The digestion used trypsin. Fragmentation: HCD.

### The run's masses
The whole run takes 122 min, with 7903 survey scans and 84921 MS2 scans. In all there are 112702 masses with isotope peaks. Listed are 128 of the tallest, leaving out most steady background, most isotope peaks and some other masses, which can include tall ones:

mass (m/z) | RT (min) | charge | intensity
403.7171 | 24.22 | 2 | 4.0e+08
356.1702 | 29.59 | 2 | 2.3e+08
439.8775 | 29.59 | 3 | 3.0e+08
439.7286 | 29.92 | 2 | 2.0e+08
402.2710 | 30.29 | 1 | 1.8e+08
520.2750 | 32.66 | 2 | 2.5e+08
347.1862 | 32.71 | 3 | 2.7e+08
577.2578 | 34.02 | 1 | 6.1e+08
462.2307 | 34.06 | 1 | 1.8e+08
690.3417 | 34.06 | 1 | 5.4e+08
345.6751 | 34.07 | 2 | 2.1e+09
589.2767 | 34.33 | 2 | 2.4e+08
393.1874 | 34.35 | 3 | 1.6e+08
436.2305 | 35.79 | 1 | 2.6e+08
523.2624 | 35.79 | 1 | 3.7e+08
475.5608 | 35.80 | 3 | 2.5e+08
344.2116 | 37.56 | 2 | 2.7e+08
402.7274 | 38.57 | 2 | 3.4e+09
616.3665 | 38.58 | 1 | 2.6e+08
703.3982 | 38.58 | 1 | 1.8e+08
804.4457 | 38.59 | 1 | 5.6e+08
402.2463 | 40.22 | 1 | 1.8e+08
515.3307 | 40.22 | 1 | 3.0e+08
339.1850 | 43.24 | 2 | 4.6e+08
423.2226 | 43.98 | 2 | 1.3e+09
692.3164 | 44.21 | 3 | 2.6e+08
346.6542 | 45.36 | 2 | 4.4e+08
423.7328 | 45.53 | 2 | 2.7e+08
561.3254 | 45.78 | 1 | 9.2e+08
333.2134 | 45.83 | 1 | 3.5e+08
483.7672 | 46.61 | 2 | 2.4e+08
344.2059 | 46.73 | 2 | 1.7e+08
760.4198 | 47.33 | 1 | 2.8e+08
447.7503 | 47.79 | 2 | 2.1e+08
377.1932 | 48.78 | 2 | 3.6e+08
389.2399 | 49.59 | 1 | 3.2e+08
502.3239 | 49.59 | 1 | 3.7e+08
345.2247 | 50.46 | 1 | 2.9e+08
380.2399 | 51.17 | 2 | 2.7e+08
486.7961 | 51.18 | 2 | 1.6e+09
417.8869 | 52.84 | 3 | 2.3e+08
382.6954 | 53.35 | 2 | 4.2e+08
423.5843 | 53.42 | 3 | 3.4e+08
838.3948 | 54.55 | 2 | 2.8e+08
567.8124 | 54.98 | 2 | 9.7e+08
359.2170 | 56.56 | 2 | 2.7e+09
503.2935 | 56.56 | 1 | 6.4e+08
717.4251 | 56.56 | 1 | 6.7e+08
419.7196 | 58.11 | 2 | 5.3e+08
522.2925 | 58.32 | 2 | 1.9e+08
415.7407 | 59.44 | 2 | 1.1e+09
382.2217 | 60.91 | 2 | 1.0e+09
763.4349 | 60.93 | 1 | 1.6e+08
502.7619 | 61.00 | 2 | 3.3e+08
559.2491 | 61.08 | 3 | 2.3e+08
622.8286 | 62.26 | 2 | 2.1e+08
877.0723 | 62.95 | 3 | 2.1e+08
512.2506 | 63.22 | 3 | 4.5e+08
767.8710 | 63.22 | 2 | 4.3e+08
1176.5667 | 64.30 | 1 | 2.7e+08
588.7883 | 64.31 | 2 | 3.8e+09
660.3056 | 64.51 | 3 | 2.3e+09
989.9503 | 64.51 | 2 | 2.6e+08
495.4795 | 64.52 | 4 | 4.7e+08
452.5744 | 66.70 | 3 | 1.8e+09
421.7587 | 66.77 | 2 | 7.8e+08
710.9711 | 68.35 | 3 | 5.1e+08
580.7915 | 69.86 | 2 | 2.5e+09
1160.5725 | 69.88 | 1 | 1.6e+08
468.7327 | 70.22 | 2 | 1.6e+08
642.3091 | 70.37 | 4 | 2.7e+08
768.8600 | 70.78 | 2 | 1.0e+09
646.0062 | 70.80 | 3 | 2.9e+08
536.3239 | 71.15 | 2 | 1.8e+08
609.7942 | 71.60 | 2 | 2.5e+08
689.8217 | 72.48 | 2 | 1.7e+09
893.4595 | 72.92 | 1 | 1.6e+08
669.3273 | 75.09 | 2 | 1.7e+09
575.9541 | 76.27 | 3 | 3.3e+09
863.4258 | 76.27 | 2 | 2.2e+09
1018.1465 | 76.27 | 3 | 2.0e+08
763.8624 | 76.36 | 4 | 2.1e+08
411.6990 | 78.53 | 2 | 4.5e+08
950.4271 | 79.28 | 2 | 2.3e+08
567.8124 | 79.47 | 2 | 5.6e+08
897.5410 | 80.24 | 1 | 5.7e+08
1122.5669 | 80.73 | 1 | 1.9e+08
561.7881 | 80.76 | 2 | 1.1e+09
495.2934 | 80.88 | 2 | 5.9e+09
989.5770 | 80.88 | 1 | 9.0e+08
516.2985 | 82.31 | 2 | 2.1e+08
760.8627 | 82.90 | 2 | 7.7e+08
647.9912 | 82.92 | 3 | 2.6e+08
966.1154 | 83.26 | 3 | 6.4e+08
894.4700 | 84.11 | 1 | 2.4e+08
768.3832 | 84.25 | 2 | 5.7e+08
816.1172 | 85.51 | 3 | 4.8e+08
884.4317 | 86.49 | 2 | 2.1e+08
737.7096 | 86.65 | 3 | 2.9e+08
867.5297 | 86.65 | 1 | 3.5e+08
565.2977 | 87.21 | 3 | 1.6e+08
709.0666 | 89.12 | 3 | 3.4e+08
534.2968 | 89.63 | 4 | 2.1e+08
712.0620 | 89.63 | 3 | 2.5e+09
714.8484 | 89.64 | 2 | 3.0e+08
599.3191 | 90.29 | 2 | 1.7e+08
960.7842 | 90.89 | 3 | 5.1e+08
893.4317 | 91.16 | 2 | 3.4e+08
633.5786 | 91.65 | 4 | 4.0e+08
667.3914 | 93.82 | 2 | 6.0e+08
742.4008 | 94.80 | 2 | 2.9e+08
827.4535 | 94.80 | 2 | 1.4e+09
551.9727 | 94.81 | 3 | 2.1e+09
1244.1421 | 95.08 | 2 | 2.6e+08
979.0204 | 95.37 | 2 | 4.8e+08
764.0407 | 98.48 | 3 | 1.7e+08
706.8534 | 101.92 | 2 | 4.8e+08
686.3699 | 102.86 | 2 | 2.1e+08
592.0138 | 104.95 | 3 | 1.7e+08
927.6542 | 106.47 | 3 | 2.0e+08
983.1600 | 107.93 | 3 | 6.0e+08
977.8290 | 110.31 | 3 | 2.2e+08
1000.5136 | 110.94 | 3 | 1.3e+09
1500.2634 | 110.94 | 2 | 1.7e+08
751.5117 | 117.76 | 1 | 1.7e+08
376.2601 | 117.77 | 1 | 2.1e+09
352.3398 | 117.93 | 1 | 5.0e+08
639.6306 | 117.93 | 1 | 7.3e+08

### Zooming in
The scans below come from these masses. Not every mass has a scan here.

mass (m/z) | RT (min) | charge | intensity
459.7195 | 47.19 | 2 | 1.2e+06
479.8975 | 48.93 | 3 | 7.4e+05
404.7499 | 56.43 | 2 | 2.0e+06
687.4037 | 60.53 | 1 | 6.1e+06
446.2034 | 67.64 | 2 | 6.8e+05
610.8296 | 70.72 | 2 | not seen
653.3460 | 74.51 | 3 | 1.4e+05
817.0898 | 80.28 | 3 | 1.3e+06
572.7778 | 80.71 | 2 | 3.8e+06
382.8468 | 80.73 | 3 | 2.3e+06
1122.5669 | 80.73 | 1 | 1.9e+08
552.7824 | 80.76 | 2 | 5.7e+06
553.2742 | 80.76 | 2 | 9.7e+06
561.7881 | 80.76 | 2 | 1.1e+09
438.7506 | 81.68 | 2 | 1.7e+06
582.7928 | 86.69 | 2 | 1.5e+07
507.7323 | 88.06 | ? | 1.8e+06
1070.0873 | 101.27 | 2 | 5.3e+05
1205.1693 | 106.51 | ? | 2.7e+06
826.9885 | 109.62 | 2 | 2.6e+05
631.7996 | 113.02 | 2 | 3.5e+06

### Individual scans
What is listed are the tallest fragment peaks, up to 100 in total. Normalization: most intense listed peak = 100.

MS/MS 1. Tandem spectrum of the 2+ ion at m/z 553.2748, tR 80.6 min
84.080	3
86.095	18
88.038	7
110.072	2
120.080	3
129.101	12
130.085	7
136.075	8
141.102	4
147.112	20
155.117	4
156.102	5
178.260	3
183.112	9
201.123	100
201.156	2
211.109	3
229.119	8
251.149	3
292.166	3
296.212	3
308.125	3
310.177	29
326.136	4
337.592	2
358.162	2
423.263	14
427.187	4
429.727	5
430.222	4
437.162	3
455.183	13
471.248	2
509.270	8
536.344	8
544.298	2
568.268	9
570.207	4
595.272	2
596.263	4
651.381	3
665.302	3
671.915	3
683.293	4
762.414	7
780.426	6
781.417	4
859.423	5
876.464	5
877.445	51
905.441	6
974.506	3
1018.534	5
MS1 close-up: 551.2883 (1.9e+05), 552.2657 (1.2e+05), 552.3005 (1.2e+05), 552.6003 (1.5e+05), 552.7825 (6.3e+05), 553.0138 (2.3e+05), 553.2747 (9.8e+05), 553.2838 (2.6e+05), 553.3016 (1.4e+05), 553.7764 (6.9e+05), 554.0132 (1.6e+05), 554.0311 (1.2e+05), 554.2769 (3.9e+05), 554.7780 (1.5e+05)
Marked peaks: y1 +K at 147.112 | y2 +Y at 310.177 | y3 +L at 423.263 | y4 +I at 536.344 | y5 +D at 651.381 | y6 +E at 780.426 | y7 +N[Ammonia-loss] at 877.445 | b2 +DI at 229.119 | b3 +N[Ammonia-loss] at 326.136 | b4 +E at 455.183 | b5 +D at 570.207 | b6 +I at 683.293 | y1-H2O at 129.101 | y1-NH3 at 130.085 | y2-H2O at 292.166 | y6-H2O at 762.414 | y7-H2O at 859.423 | y7-H2O^2 at 430.222 | b2-H2O at 211.109 | b3-H2O at 308.125 | b4-H2O at 437.162 | a1 at 88.038 | a2 at 201.123 | a4 at 427.187 | int. EDI at 358.162 | int. EDIL at 471.248 | L/I immonium at 86.095 | Y immonium at 136.075
Sequences that fit:
1) DIN[Ammonia-loss]EDILYK (strong, 90%)

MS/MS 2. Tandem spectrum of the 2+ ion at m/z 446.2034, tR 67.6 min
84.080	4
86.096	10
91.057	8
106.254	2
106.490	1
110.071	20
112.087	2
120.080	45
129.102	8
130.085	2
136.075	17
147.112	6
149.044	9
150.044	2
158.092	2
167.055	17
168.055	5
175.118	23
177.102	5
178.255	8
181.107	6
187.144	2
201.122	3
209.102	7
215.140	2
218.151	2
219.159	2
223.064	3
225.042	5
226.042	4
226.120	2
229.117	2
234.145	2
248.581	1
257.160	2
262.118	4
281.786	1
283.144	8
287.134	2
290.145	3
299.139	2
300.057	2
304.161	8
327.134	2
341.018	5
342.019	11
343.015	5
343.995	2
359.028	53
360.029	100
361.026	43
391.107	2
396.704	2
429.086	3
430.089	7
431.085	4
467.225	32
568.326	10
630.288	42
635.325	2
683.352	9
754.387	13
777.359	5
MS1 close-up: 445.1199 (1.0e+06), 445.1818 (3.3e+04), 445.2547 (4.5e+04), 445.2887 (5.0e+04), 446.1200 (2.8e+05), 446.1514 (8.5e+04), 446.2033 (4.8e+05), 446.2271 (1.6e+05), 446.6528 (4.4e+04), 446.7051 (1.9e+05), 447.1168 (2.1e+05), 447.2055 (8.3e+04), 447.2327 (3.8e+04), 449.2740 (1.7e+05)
Marked peaks: y1 +R at 175.118 | y2 +E at 304.161 | y3 +Y at 467.225 | y4 +Y at 630.288 | y5 +F at 777.359 | b3 +GGF at 262.118 | y1-NH3 at 158.092 | y2-NH3 at 287.134 | R-NH3 immonium at 112.087 | F immonium at 120.080 | Y immonium at 136.075
Sequences that fit:
1) GGFYYER (very strong, 99%)

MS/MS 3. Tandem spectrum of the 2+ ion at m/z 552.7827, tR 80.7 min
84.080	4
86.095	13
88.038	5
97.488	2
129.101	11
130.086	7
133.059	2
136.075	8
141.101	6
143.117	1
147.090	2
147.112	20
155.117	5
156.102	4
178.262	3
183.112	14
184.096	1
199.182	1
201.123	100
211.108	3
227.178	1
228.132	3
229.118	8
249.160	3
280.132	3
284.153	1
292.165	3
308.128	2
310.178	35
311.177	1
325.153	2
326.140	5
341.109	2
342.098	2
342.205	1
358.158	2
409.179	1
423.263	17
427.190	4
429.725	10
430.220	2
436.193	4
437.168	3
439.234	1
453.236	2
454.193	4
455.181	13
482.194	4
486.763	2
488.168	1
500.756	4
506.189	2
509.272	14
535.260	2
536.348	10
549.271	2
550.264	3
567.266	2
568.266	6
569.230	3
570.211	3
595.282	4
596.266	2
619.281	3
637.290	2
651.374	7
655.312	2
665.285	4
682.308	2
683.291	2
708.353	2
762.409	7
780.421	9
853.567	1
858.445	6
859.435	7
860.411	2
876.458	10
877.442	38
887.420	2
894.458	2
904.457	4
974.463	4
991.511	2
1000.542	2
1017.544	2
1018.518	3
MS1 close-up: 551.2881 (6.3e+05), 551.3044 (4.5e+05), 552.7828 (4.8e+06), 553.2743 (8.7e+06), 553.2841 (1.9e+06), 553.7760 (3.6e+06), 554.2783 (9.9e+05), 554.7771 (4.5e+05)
Marked peaks: y1 +K at 147.112 | y2 +Y at 310.178 | y3 +L at 423.263 | y4 +I at 536.348 | y5 +D at 651.374 | y6 +E[Dehydrated] at 762.409 | y7 +N at 876.458 | b2 +DI at 229.118 | b4 +NE[Dehydrated] at 454.193 | b5 +D at 569.230 | b6 +I at 682.308 | y1-H2O at 129.101 | y1-NH3 at 130.086 | y2-H2O at 292.165 | y7-H2O at 858.445 | y7-NH3 at 859.435 | y7-H2O^2 at 429.725 | y7-NH3^2 at 430.220 | y8-NH3^2 at 486.763 | b2-H2O at 211.108 | b3-H2O at 325.153 | b3-NH3 at 326.140 | b4-NH3 at 437.168 | b6-NH3 at 665.285 | a1 at 88.038 | a2 at 201.123 | int. IL-CO at 199.182 | int. IL at 227.178 | int. NE[Dehydrated]D at 341.109 | int. DIL at 342.205 | int. E[Dehydrated]DIL at 453.236 | L/I immonium at 86.095 | Y immonium at 136.075
Sequences that fit:
1) DINE[Dehydrated]DILYK (very weak, 35%)
2) D[Dehydrated]INEDILYK (very weak, 25%)

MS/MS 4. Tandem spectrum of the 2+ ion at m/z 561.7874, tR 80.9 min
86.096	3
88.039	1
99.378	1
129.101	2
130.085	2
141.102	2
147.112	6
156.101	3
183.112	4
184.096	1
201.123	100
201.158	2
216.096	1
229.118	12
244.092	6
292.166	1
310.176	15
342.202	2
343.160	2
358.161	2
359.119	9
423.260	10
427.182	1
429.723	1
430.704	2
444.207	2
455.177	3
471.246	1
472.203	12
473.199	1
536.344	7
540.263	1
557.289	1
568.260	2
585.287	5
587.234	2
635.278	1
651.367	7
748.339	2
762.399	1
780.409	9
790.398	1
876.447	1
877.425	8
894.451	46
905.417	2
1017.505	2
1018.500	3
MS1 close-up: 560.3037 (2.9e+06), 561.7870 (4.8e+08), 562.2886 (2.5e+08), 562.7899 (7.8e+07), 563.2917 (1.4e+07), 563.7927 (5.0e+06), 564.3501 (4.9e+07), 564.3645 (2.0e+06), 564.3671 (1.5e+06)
Against scan 1, the neutral mass is about 17.03 Da heavier. The peaks in common include that scan's b2, y1, y2, y3, y4, y5 and y6. Moved by the same mass: that scan's b3 to 343.160, b4 to 472.203, b5 to 587.234, y7 to 894.451.
Marked peaks: y1 +K at 147.112 | y2 +Y at 310.176 | y3 +L at 423.260 | y4 +I at 536.344 | y5 +D at 651.367 | y6 +E at 780.409 | y7 +N at 894.451 | b2 +DI at 229.118 | b3 +N at 343.160 | b4 +E at 472.203 | b5 +D at 587.234 | y1-H2O at 129.101 | y1-NH3 at 130.085 | y2-H2O at 292.166 | y6-H2O at 762.399 | y7-H2O at 876.447 | y7-NH3 at 877.425 | b4-NH3 at 455.177 | a1 at 88.039 | a2 at 201.123 | a4 at 444.207 | int. NE-CO at 216.096 | int. NE at 244.092 | int. DIL at 342.202 | int. EDI at 358.161 | int. NED at 359.119 | int. EDIL at 471.246 | L/I immonium at 86.096
Sequences that fit:
1) DINEDILYK (very strong, 99%)

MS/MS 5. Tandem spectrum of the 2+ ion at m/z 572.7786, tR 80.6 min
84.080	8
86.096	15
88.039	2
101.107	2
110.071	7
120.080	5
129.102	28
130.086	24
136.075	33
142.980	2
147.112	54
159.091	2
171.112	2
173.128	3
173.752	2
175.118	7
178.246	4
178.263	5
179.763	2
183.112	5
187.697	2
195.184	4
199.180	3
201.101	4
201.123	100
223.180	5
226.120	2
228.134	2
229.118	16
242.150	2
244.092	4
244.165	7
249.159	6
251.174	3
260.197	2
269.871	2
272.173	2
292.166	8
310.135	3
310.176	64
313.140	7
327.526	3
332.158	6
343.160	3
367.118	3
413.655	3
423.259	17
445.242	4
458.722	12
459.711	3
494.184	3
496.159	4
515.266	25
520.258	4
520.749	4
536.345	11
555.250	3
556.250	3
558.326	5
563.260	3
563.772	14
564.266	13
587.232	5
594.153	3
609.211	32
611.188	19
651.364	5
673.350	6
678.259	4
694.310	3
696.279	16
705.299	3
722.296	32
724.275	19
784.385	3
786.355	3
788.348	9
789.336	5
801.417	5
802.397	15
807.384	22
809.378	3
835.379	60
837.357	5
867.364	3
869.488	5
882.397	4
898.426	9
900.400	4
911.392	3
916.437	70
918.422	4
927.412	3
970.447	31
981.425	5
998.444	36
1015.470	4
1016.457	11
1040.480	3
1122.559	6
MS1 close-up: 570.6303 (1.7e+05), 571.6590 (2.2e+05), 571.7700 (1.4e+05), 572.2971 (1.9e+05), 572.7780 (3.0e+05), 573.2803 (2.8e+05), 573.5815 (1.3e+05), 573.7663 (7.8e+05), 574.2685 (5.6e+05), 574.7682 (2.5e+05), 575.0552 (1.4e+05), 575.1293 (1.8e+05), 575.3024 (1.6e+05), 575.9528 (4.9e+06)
Against scan 4, this peptide measures about 21.98 Da heavier. The peaks in common include scan 4's b2, b3, y1, y2, y3, y4 and y5. Moved by the same mass: scan 4's b4 to 494.184, b5 to 609.211, y6 to 802.397, y7 to 916.437.
Marked peaks: y1 +K at 147.112 | y2 +Y at 310.176 | y3 +L at 423.259 | y4 +I at 536.345 | y5 +D at 651.364 | y6 +E[Cation:Na] at 802.397 | y7 +N at 916.437 | y7^2 at 458.722 | y8^2 +I at 515.266 | b2 +DI at 229.118 | b3 +N at 343.160 | b4 +E[Cation:Na] at 494.184 | b5 +D at 609.211 | b6 +I at 722.296 | b7 +L at 835.379 | b8 +Y at 998.444 | y1-H2O at 129.102 | y1-NH3 at 130.086 | y2-H2O at 292.166 | y6-H2O at 784.385 | y7-H2O at 898.426 | a1 at 88.039 | a2 at 201.123 | a7 at 807.384 | a8 at 970.447 | precursor-H2O^2 at 563.772 | precursor-NH3^2 at 564.266 | int. IN at 228.134 | K-NH3 immonium at 84.080 | L/I immonium at 86.096 | K immonium at 101.107 | Y immonium at 136.075
Sequences that fit:
1) DINEDILYK with a sodium ion in place of a proton (+21.982 Da); the site is not settled (strong, 90%)

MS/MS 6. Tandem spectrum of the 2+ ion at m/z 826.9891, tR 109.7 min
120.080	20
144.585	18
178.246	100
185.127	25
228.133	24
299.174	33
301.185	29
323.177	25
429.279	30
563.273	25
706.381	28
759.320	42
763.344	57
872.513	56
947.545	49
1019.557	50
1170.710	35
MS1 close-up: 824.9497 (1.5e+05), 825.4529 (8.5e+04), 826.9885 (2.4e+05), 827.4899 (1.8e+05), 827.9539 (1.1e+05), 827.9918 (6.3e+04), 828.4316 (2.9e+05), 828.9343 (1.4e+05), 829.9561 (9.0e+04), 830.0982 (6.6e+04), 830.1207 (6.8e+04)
Marked peaks: y8 at 872.513 | b2 +IA at 185.127 | b3 +N at 299.174
Sequences that fit:
1) IANLAANLGSILQNLK (weak, 60%)

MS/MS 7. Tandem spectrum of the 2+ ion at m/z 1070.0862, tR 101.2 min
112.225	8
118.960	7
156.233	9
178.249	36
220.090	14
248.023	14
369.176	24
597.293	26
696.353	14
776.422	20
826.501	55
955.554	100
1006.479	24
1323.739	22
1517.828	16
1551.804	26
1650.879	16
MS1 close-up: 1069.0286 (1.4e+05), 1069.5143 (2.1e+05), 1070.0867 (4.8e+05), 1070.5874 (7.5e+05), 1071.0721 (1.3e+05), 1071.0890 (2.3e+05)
Marked peaks: y2 +SN at 220.090 | b7 at 826.501 | b8 +E at 955.554 | b12 at 1323.739 | b14 +VE at 1551.804 | b14^2 at 776.422 | b15 +V at 1650.879 | int. PGVD at 369.176
Sequences that fit:
1) RITQITIEPGVDVEVVVASN (strong, 90%)

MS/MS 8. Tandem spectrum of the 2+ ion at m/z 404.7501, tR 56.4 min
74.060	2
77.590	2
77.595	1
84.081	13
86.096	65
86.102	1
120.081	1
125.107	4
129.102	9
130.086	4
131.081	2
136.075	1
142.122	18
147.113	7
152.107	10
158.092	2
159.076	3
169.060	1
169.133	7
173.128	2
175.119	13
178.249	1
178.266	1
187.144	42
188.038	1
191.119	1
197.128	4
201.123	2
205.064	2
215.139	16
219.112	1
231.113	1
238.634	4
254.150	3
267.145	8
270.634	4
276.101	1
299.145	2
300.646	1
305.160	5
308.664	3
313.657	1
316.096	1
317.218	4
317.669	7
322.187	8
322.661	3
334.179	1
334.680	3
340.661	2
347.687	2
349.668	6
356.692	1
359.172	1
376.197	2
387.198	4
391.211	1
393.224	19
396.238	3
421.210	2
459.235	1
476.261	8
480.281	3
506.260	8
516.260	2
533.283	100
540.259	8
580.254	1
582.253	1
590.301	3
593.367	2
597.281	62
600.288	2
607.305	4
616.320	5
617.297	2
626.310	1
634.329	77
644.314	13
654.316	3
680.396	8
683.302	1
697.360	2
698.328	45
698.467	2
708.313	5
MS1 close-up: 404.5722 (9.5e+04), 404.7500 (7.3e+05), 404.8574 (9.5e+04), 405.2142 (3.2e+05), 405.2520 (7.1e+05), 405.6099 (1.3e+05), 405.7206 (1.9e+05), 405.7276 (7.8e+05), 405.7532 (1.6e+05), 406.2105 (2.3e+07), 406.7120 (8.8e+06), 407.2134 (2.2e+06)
Marked peaks: y1 +K at 147.113 | y3 +GL at 317.218 | y4 +Y at 480.281 | y5 +L at 593.367 | y6 +S at 680.396 | y1-H2O at 129.102 | y1-NH3 at 130.086 | precursor-NH3^2 at 396.238 | K-NH3 immonium at 84.081 | L/I immonium at 86.096 | Y immonium at 136.075
Sequences that fit:
1) KSLYGLK (weak, 60%)

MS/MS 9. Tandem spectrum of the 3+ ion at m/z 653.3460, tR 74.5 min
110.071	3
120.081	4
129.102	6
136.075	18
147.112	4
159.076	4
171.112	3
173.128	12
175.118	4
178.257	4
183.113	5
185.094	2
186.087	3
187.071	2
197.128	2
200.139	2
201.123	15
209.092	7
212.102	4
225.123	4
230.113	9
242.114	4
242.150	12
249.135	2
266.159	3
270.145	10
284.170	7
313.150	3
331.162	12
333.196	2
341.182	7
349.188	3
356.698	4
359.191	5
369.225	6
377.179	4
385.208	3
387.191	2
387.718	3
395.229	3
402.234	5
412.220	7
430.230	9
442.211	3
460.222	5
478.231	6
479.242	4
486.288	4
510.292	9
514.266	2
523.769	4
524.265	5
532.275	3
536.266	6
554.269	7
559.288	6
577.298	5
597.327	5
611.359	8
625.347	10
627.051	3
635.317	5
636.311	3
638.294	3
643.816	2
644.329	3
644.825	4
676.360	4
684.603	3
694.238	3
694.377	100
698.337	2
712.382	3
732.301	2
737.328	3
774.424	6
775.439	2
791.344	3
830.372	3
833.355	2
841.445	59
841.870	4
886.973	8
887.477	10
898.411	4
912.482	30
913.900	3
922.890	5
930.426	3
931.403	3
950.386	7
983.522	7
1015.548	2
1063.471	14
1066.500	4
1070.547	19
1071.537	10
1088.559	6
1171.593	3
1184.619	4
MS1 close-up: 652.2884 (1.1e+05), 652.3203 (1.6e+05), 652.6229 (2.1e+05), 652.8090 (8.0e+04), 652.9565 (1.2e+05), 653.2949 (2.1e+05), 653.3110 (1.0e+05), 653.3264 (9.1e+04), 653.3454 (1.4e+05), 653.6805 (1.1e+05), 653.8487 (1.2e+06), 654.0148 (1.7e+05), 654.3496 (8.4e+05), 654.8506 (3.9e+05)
Marked peaks: y1 +R at 175.118 | y3 +PP at 369.225 | y5 +NK at 611.359 | y6 +Y at 774.424 | y6^2 at 387.718 | y9 +GAI at 1015.548 | y15^2 at 886.973 | b2 +AN at 186.087 | b5 +PDR at 554.269 | b7 +FE at 830.372 | b10 +IGA at 1071.537 | b10^2 at 536.266 | b11 +I at 1184.619 | y12-NH3^2 at 694.377 | int. IGA at 242.150 | F immonium at 120.081 | Y immonium at 136.075 | y15^2 M+1 at 887.477
Sequences that fit:
1) ANPDRFEIGAIYNKPPR (very strong, 99%)

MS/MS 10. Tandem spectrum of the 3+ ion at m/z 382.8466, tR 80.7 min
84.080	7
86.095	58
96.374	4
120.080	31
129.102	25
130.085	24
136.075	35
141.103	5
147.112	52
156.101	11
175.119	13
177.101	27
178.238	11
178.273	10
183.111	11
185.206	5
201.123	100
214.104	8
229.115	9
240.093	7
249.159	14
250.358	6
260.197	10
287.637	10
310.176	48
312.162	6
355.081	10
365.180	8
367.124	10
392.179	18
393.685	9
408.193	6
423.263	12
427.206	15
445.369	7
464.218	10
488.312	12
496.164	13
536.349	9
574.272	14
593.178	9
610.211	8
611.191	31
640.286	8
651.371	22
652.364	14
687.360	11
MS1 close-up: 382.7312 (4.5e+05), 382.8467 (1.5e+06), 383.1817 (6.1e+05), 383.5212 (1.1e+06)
Relative to scan 4, this peptide measures about 23.96 Da heavier. Shared peaks include scan 4's y1, y2, y3, y4 and y5. Moved by the same mass: scan 4's b3 to 367.124, b4 to 496.164, b5 to 611.191.
Marked peaks: y1 +K at 147.112 | y2 +Y at 310.176 | y3 +L at 423.263 | y4 +I at 536.349 | y5 +D at 651.371 | b3 +D[Cation:Al]IN at 367.124 | b4 +E at 496.164 | b5 +D at 611.191 | y1-H2O at 129.102 | y1-NH3 at 130.085 | b5-H2O at 593.178 | K-NH3 immonium at 84.080 | L/I immonium at 86.095 | Y immonium at 136.075
Sequences that fit:
1) DINEDILYK with an aluminium ion in place of three protons (+23.958 Da) (unlocalised) (strong, 90%)

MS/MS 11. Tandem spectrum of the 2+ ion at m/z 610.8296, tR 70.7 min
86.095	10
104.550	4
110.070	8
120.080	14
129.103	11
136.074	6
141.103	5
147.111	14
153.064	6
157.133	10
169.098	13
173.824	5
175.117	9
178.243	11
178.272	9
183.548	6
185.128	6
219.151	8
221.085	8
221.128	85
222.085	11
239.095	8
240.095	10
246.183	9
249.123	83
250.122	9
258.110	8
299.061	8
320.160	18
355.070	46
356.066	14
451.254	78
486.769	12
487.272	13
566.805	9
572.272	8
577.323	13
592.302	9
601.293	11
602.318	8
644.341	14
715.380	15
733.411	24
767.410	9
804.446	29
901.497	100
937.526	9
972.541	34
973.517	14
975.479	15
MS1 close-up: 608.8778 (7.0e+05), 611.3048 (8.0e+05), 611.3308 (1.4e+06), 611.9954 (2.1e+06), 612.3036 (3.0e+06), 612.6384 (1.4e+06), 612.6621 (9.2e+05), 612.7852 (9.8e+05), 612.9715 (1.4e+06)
Marked peaks: y1 +K at 147.111 | y2 +V at 246.183 | y5 +TTE at 577.323 | y7 +GV at 733.411 | y8 +A at 804.446 | y9 +P at 901.497 | y9^2 at 451.254 | y10 +A at 972.541 | y10^2 at 486.769 | b2 +TF at 249.123 | b3 +A at 320.160 | b7 at 644.341 | b10 +TTE at 975.479 | y1-H2O at 129.103 | a2 at 221.128 | precursor-NH3^2 at 602.318 | int. AP-CO at 141.103 | int. AP at 169.098 | F immonium at 120.080 | y10^2 M+1 at 487.272
Sequences that fit:
1) TFAPAGVTTEVK (very strong, 99%)

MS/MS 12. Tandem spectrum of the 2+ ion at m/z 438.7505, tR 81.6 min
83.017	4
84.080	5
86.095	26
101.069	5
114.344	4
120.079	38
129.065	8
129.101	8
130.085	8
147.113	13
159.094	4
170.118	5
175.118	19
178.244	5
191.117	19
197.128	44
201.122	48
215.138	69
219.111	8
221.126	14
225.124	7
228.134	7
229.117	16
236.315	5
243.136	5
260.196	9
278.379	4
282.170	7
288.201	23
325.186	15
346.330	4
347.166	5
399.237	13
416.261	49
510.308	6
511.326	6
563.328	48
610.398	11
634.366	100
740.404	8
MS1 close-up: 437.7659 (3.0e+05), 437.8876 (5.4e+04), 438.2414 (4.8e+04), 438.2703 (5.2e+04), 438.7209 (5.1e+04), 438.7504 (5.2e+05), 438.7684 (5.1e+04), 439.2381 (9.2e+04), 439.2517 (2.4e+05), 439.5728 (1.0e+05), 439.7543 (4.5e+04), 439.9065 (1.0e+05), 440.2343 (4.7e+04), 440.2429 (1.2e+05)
Marked peaks: y1 +R at 175.118 | y2 +L at 288.201 | y3 +Q at 416.261 | y4 +F at 563.328 | y4^2 at 282.170 | y5 +A at 634.366 | b2 +EI at 243.136 | y3-NH3 at 399.237 | b2-H2O at 225.124 | a2 at 215.138 | int. AF-CO at 191.117 | int. AF at 219.111 | L/I immonium at 86.095 | Q immonium at 101.069 | F immonium at 120.079
Sequences that fit:
1) EIAFQLR (strong, 95%)

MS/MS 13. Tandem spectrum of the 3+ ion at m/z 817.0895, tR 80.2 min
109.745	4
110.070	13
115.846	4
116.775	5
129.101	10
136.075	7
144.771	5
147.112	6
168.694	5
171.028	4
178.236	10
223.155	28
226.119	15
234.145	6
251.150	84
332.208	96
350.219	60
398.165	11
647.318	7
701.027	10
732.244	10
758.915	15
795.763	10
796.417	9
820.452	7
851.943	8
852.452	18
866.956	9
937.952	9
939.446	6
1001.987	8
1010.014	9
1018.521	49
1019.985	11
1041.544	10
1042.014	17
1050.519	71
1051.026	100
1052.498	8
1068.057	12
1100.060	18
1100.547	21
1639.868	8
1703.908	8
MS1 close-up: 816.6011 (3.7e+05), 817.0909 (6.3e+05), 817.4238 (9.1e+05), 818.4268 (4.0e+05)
Marked peaks: y1 +K at 147.112 | y2 +S at 234.145 | y15^2 at 851.943 | y17^2 +GN[Deamidated] at 937.952 | y18^2 +Q at 1001.987 | y19^2 +P at 1050.519 | y20^2 +V at 1100.060 | b2 +HL at 251.150 | b3 +V at 350.219 | y1-H2O at 129.101 | y19-CH4SO^2 at 1018.521 | y19-NH3^2 at 1042.014 | y20-CH4SO^2 at 1068.057 | b3-H2O at 332.208 | a2 at 223.155 | int. PQ at 226.119 | int. PQGN[Deamidated] at 398.165 | H immonium at 110.070 | Y immonium at 136.075 | y19^2 M+1 at 1051.026
Sequences that fit:
1) HLVPQGN[Deamidated]GYSLYIRPTM[Oxidation]IGTSK (weak, 40%)

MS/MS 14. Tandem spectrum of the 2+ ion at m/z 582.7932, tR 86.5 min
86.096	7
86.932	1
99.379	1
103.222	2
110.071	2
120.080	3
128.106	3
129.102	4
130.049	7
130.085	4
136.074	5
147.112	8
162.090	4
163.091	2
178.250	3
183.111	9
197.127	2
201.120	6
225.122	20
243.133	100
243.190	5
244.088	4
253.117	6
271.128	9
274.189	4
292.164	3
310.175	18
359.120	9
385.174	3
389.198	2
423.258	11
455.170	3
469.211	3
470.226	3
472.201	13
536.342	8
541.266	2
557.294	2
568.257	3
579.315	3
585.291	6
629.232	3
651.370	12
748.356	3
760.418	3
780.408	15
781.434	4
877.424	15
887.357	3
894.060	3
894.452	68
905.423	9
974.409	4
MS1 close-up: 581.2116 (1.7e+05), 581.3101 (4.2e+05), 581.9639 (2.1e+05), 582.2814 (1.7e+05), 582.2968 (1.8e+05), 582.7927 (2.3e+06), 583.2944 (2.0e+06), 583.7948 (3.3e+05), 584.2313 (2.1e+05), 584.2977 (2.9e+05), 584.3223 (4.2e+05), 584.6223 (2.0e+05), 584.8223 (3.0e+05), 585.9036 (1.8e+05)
Relative to scan 4, the neutral mass is about 42.01 Da heavier. The peaks in common include scan 4's y1, y2, y3, y4, y5, y6 and y7. Shifted by that mass: scan 4's b2 to 271.128, b3 to 385.174, b5 to 629.232.
Marked peaks: y1 +K at 147.112 | y2 +Y at 310.175 | y3 +L at 423.258 | y4 +I at 536.342 | y5 +D at 651.370 | y6 +E at 780.408 | y7 +N at 894.452 | b2 +[Acetyl]-DI at 271.128 | b3 +N at 385.174 | b5 +ED at 629.232 | y1-H2O at 129.102 | y1-NH3 at 130.085 | y2-H2O at 292.164 | y7-NH3 at 877.424 | b2-H2O at 253.117 | a1 at 130.049 | a2 at 243.133 | int. NED at 359.120 | int. INED at 472.201 | L/I immonium at 86.096 | Y immonium at 136.074
Sequences that fit:
1) [Acetyl]-DINEDILYK (moderate, 80%)

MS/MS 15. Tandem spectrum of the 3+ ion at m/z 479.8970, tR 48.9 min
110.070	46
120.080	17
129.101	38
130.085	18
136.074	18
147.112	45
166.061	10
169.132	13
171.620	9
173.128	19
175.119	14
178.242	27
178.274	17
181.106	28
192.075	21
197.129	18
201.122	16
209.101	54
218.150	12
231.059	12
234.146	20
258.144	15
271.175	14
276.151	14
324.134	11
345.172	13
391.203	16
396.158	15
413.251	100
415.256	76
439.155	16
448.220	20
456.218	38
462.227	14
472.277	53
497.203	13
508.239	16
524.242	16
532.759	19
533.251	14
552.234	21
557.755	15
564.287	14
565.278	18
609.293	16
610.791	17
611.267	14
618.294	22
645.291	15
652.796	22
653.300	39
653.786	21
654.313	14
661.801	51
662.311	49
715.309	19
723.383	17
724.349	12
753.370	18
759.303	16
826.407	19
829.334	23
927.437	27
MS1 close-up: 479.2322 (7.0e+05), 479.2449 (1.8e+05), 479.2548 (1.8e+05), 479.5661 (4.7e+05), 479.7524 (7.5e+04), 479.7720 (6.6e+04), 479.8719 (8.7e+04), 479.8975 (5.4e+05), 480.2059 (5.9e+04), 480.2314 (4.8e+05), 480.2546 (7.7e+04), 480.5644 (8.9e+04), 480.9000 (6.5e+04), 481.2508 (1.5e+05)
Marked peaks: y1 +K at 147.112 | y2 +E at 276.151 | y4 +PV at 472.277 | y6 +NH at 723.383 | y11^3 at 456.218 | b2 +AH at 209.101 | b3 +D at 324.134 | b4 +D at 439.155 | b5 +L at 552.234 | b6 +Y at 715.309 | b7 +N at 829.334 | y1-H2O at 129.101 | y1-NH3 at 130.085 | y2-H2O at 258.144 | a2 at 181.106 | a5 at 524.242 | H immonium at 110.070 | Y immonium at 136.074
Sequences that fit:
1) AHDDLYNHPVEK (very strong, 99%)

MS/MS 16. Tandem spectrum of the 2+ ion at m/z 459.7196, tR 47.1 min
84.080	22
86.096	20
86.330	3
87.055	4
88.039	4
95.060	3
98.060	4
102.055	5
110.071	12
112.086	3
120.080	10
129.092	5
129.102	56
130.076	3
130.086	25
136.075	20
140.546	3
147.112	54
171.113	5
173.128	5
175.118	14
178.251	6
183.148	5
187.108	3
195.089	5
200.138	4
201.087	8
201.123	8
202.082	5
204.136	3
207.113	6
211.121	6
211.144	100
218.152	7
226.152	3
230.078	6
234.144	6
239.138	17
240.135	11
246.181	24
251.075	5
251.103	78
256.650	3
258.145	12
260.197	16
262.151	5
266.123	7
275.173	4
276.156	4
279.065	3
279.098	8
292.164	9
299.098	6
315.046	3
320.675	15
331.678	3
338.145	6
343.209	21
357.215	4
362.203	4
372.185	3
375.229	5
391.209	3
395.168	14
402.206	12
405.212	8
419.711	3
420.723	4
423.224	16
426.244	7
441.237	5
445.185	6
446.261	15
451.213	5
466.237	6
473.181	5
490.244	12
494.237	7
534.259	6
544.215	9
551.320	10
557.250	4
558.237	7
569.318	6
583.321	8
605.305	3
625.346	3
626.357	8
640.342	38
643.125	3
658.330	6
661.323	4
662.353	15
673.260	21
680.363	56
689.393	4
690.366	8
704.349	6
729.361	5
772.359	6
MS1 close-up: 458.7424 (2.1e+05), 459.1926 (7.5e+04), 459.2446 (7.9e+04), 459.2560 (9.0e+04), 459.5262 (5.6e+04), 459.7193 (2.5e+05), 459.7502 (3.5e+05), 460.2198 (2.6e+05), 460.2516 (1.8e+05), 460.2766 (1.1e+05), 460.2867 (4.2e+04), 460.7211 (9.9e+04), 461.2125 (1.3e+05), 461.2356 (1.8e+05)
Marked peaks: y1 +K at 147.112 | y2 +V at 246.181 | y4 +AE at 446.261 | y5 +H at 583.321 | y5^2 at 292.164 | y6 +G at 640.342 | y6^2 at 320.675 | y7^2 +Y at 402.206 | b2 +DY at 279.098 | b4 +GH at 473.181 | b5 +A at 544.215 | b6 +E at 673.260 | y1-H2O at 129.102 | y1-NH3 at 130.086 | y3-H2O at 357.215 | a1 at 88.039 | a2 at 251.103 | a4 at 445.185 | int. GHA at 266.123 | int. HAE at 338.145 | int. GHAE at 395.168 | K-NH3 immonium at 84.080 | E immonium at 102.055 | H immonium at 110.071 | Y immonium at 136.075
Sequences that fit:
1) DYGHAEVK (very strong, 99%)

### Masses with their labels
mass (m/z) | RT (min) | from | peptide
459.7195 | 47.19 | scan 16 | DYGHAEVK
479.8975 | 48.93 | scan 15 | AHDDLYNHPVEK
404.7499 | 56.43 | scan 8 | KSLYGLK (uncertain)
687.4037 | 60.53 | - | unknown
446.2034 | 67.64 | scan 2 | GGFYYER
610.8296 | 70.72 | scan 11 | TFAPAGVTTEVK
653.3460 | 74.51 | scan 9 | ANPDRFEIGAIYNKPPR
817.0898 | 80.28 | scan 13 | HLVPQGN[Deamidated]GYSLYIRPTM[Oxidation]IGTSK (only a guess)
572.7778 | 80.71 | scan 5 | DINEDILYK with a sodium ion in place of a proton (+21.982 Da) (unlocalised)
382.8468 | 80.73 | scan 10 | DINEDILYK with an aluminium ion in place of three protons (+23.958 Da); the site is not settled
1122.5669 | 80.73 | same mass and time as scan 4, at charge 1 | DINEDILYK
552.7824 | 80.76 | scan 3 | DINE[Dehydrated]DILYK (only a guess)
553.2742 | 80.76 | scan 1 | DIN[Ammonia-loss]EDILYK
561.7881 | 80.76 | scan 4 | DINEDILYK
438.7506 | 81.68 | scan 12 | EIAFQLR
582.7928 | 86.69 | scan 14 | [Acetyl]-DINEDILYK (uncertain)
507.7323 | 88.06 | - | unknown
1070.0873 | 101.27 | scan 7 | RITQITIEPGVDVEVVVASN
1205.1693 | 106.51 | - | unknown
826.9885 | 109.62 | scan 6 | IANLAANLGSILQNLK (uncertain)
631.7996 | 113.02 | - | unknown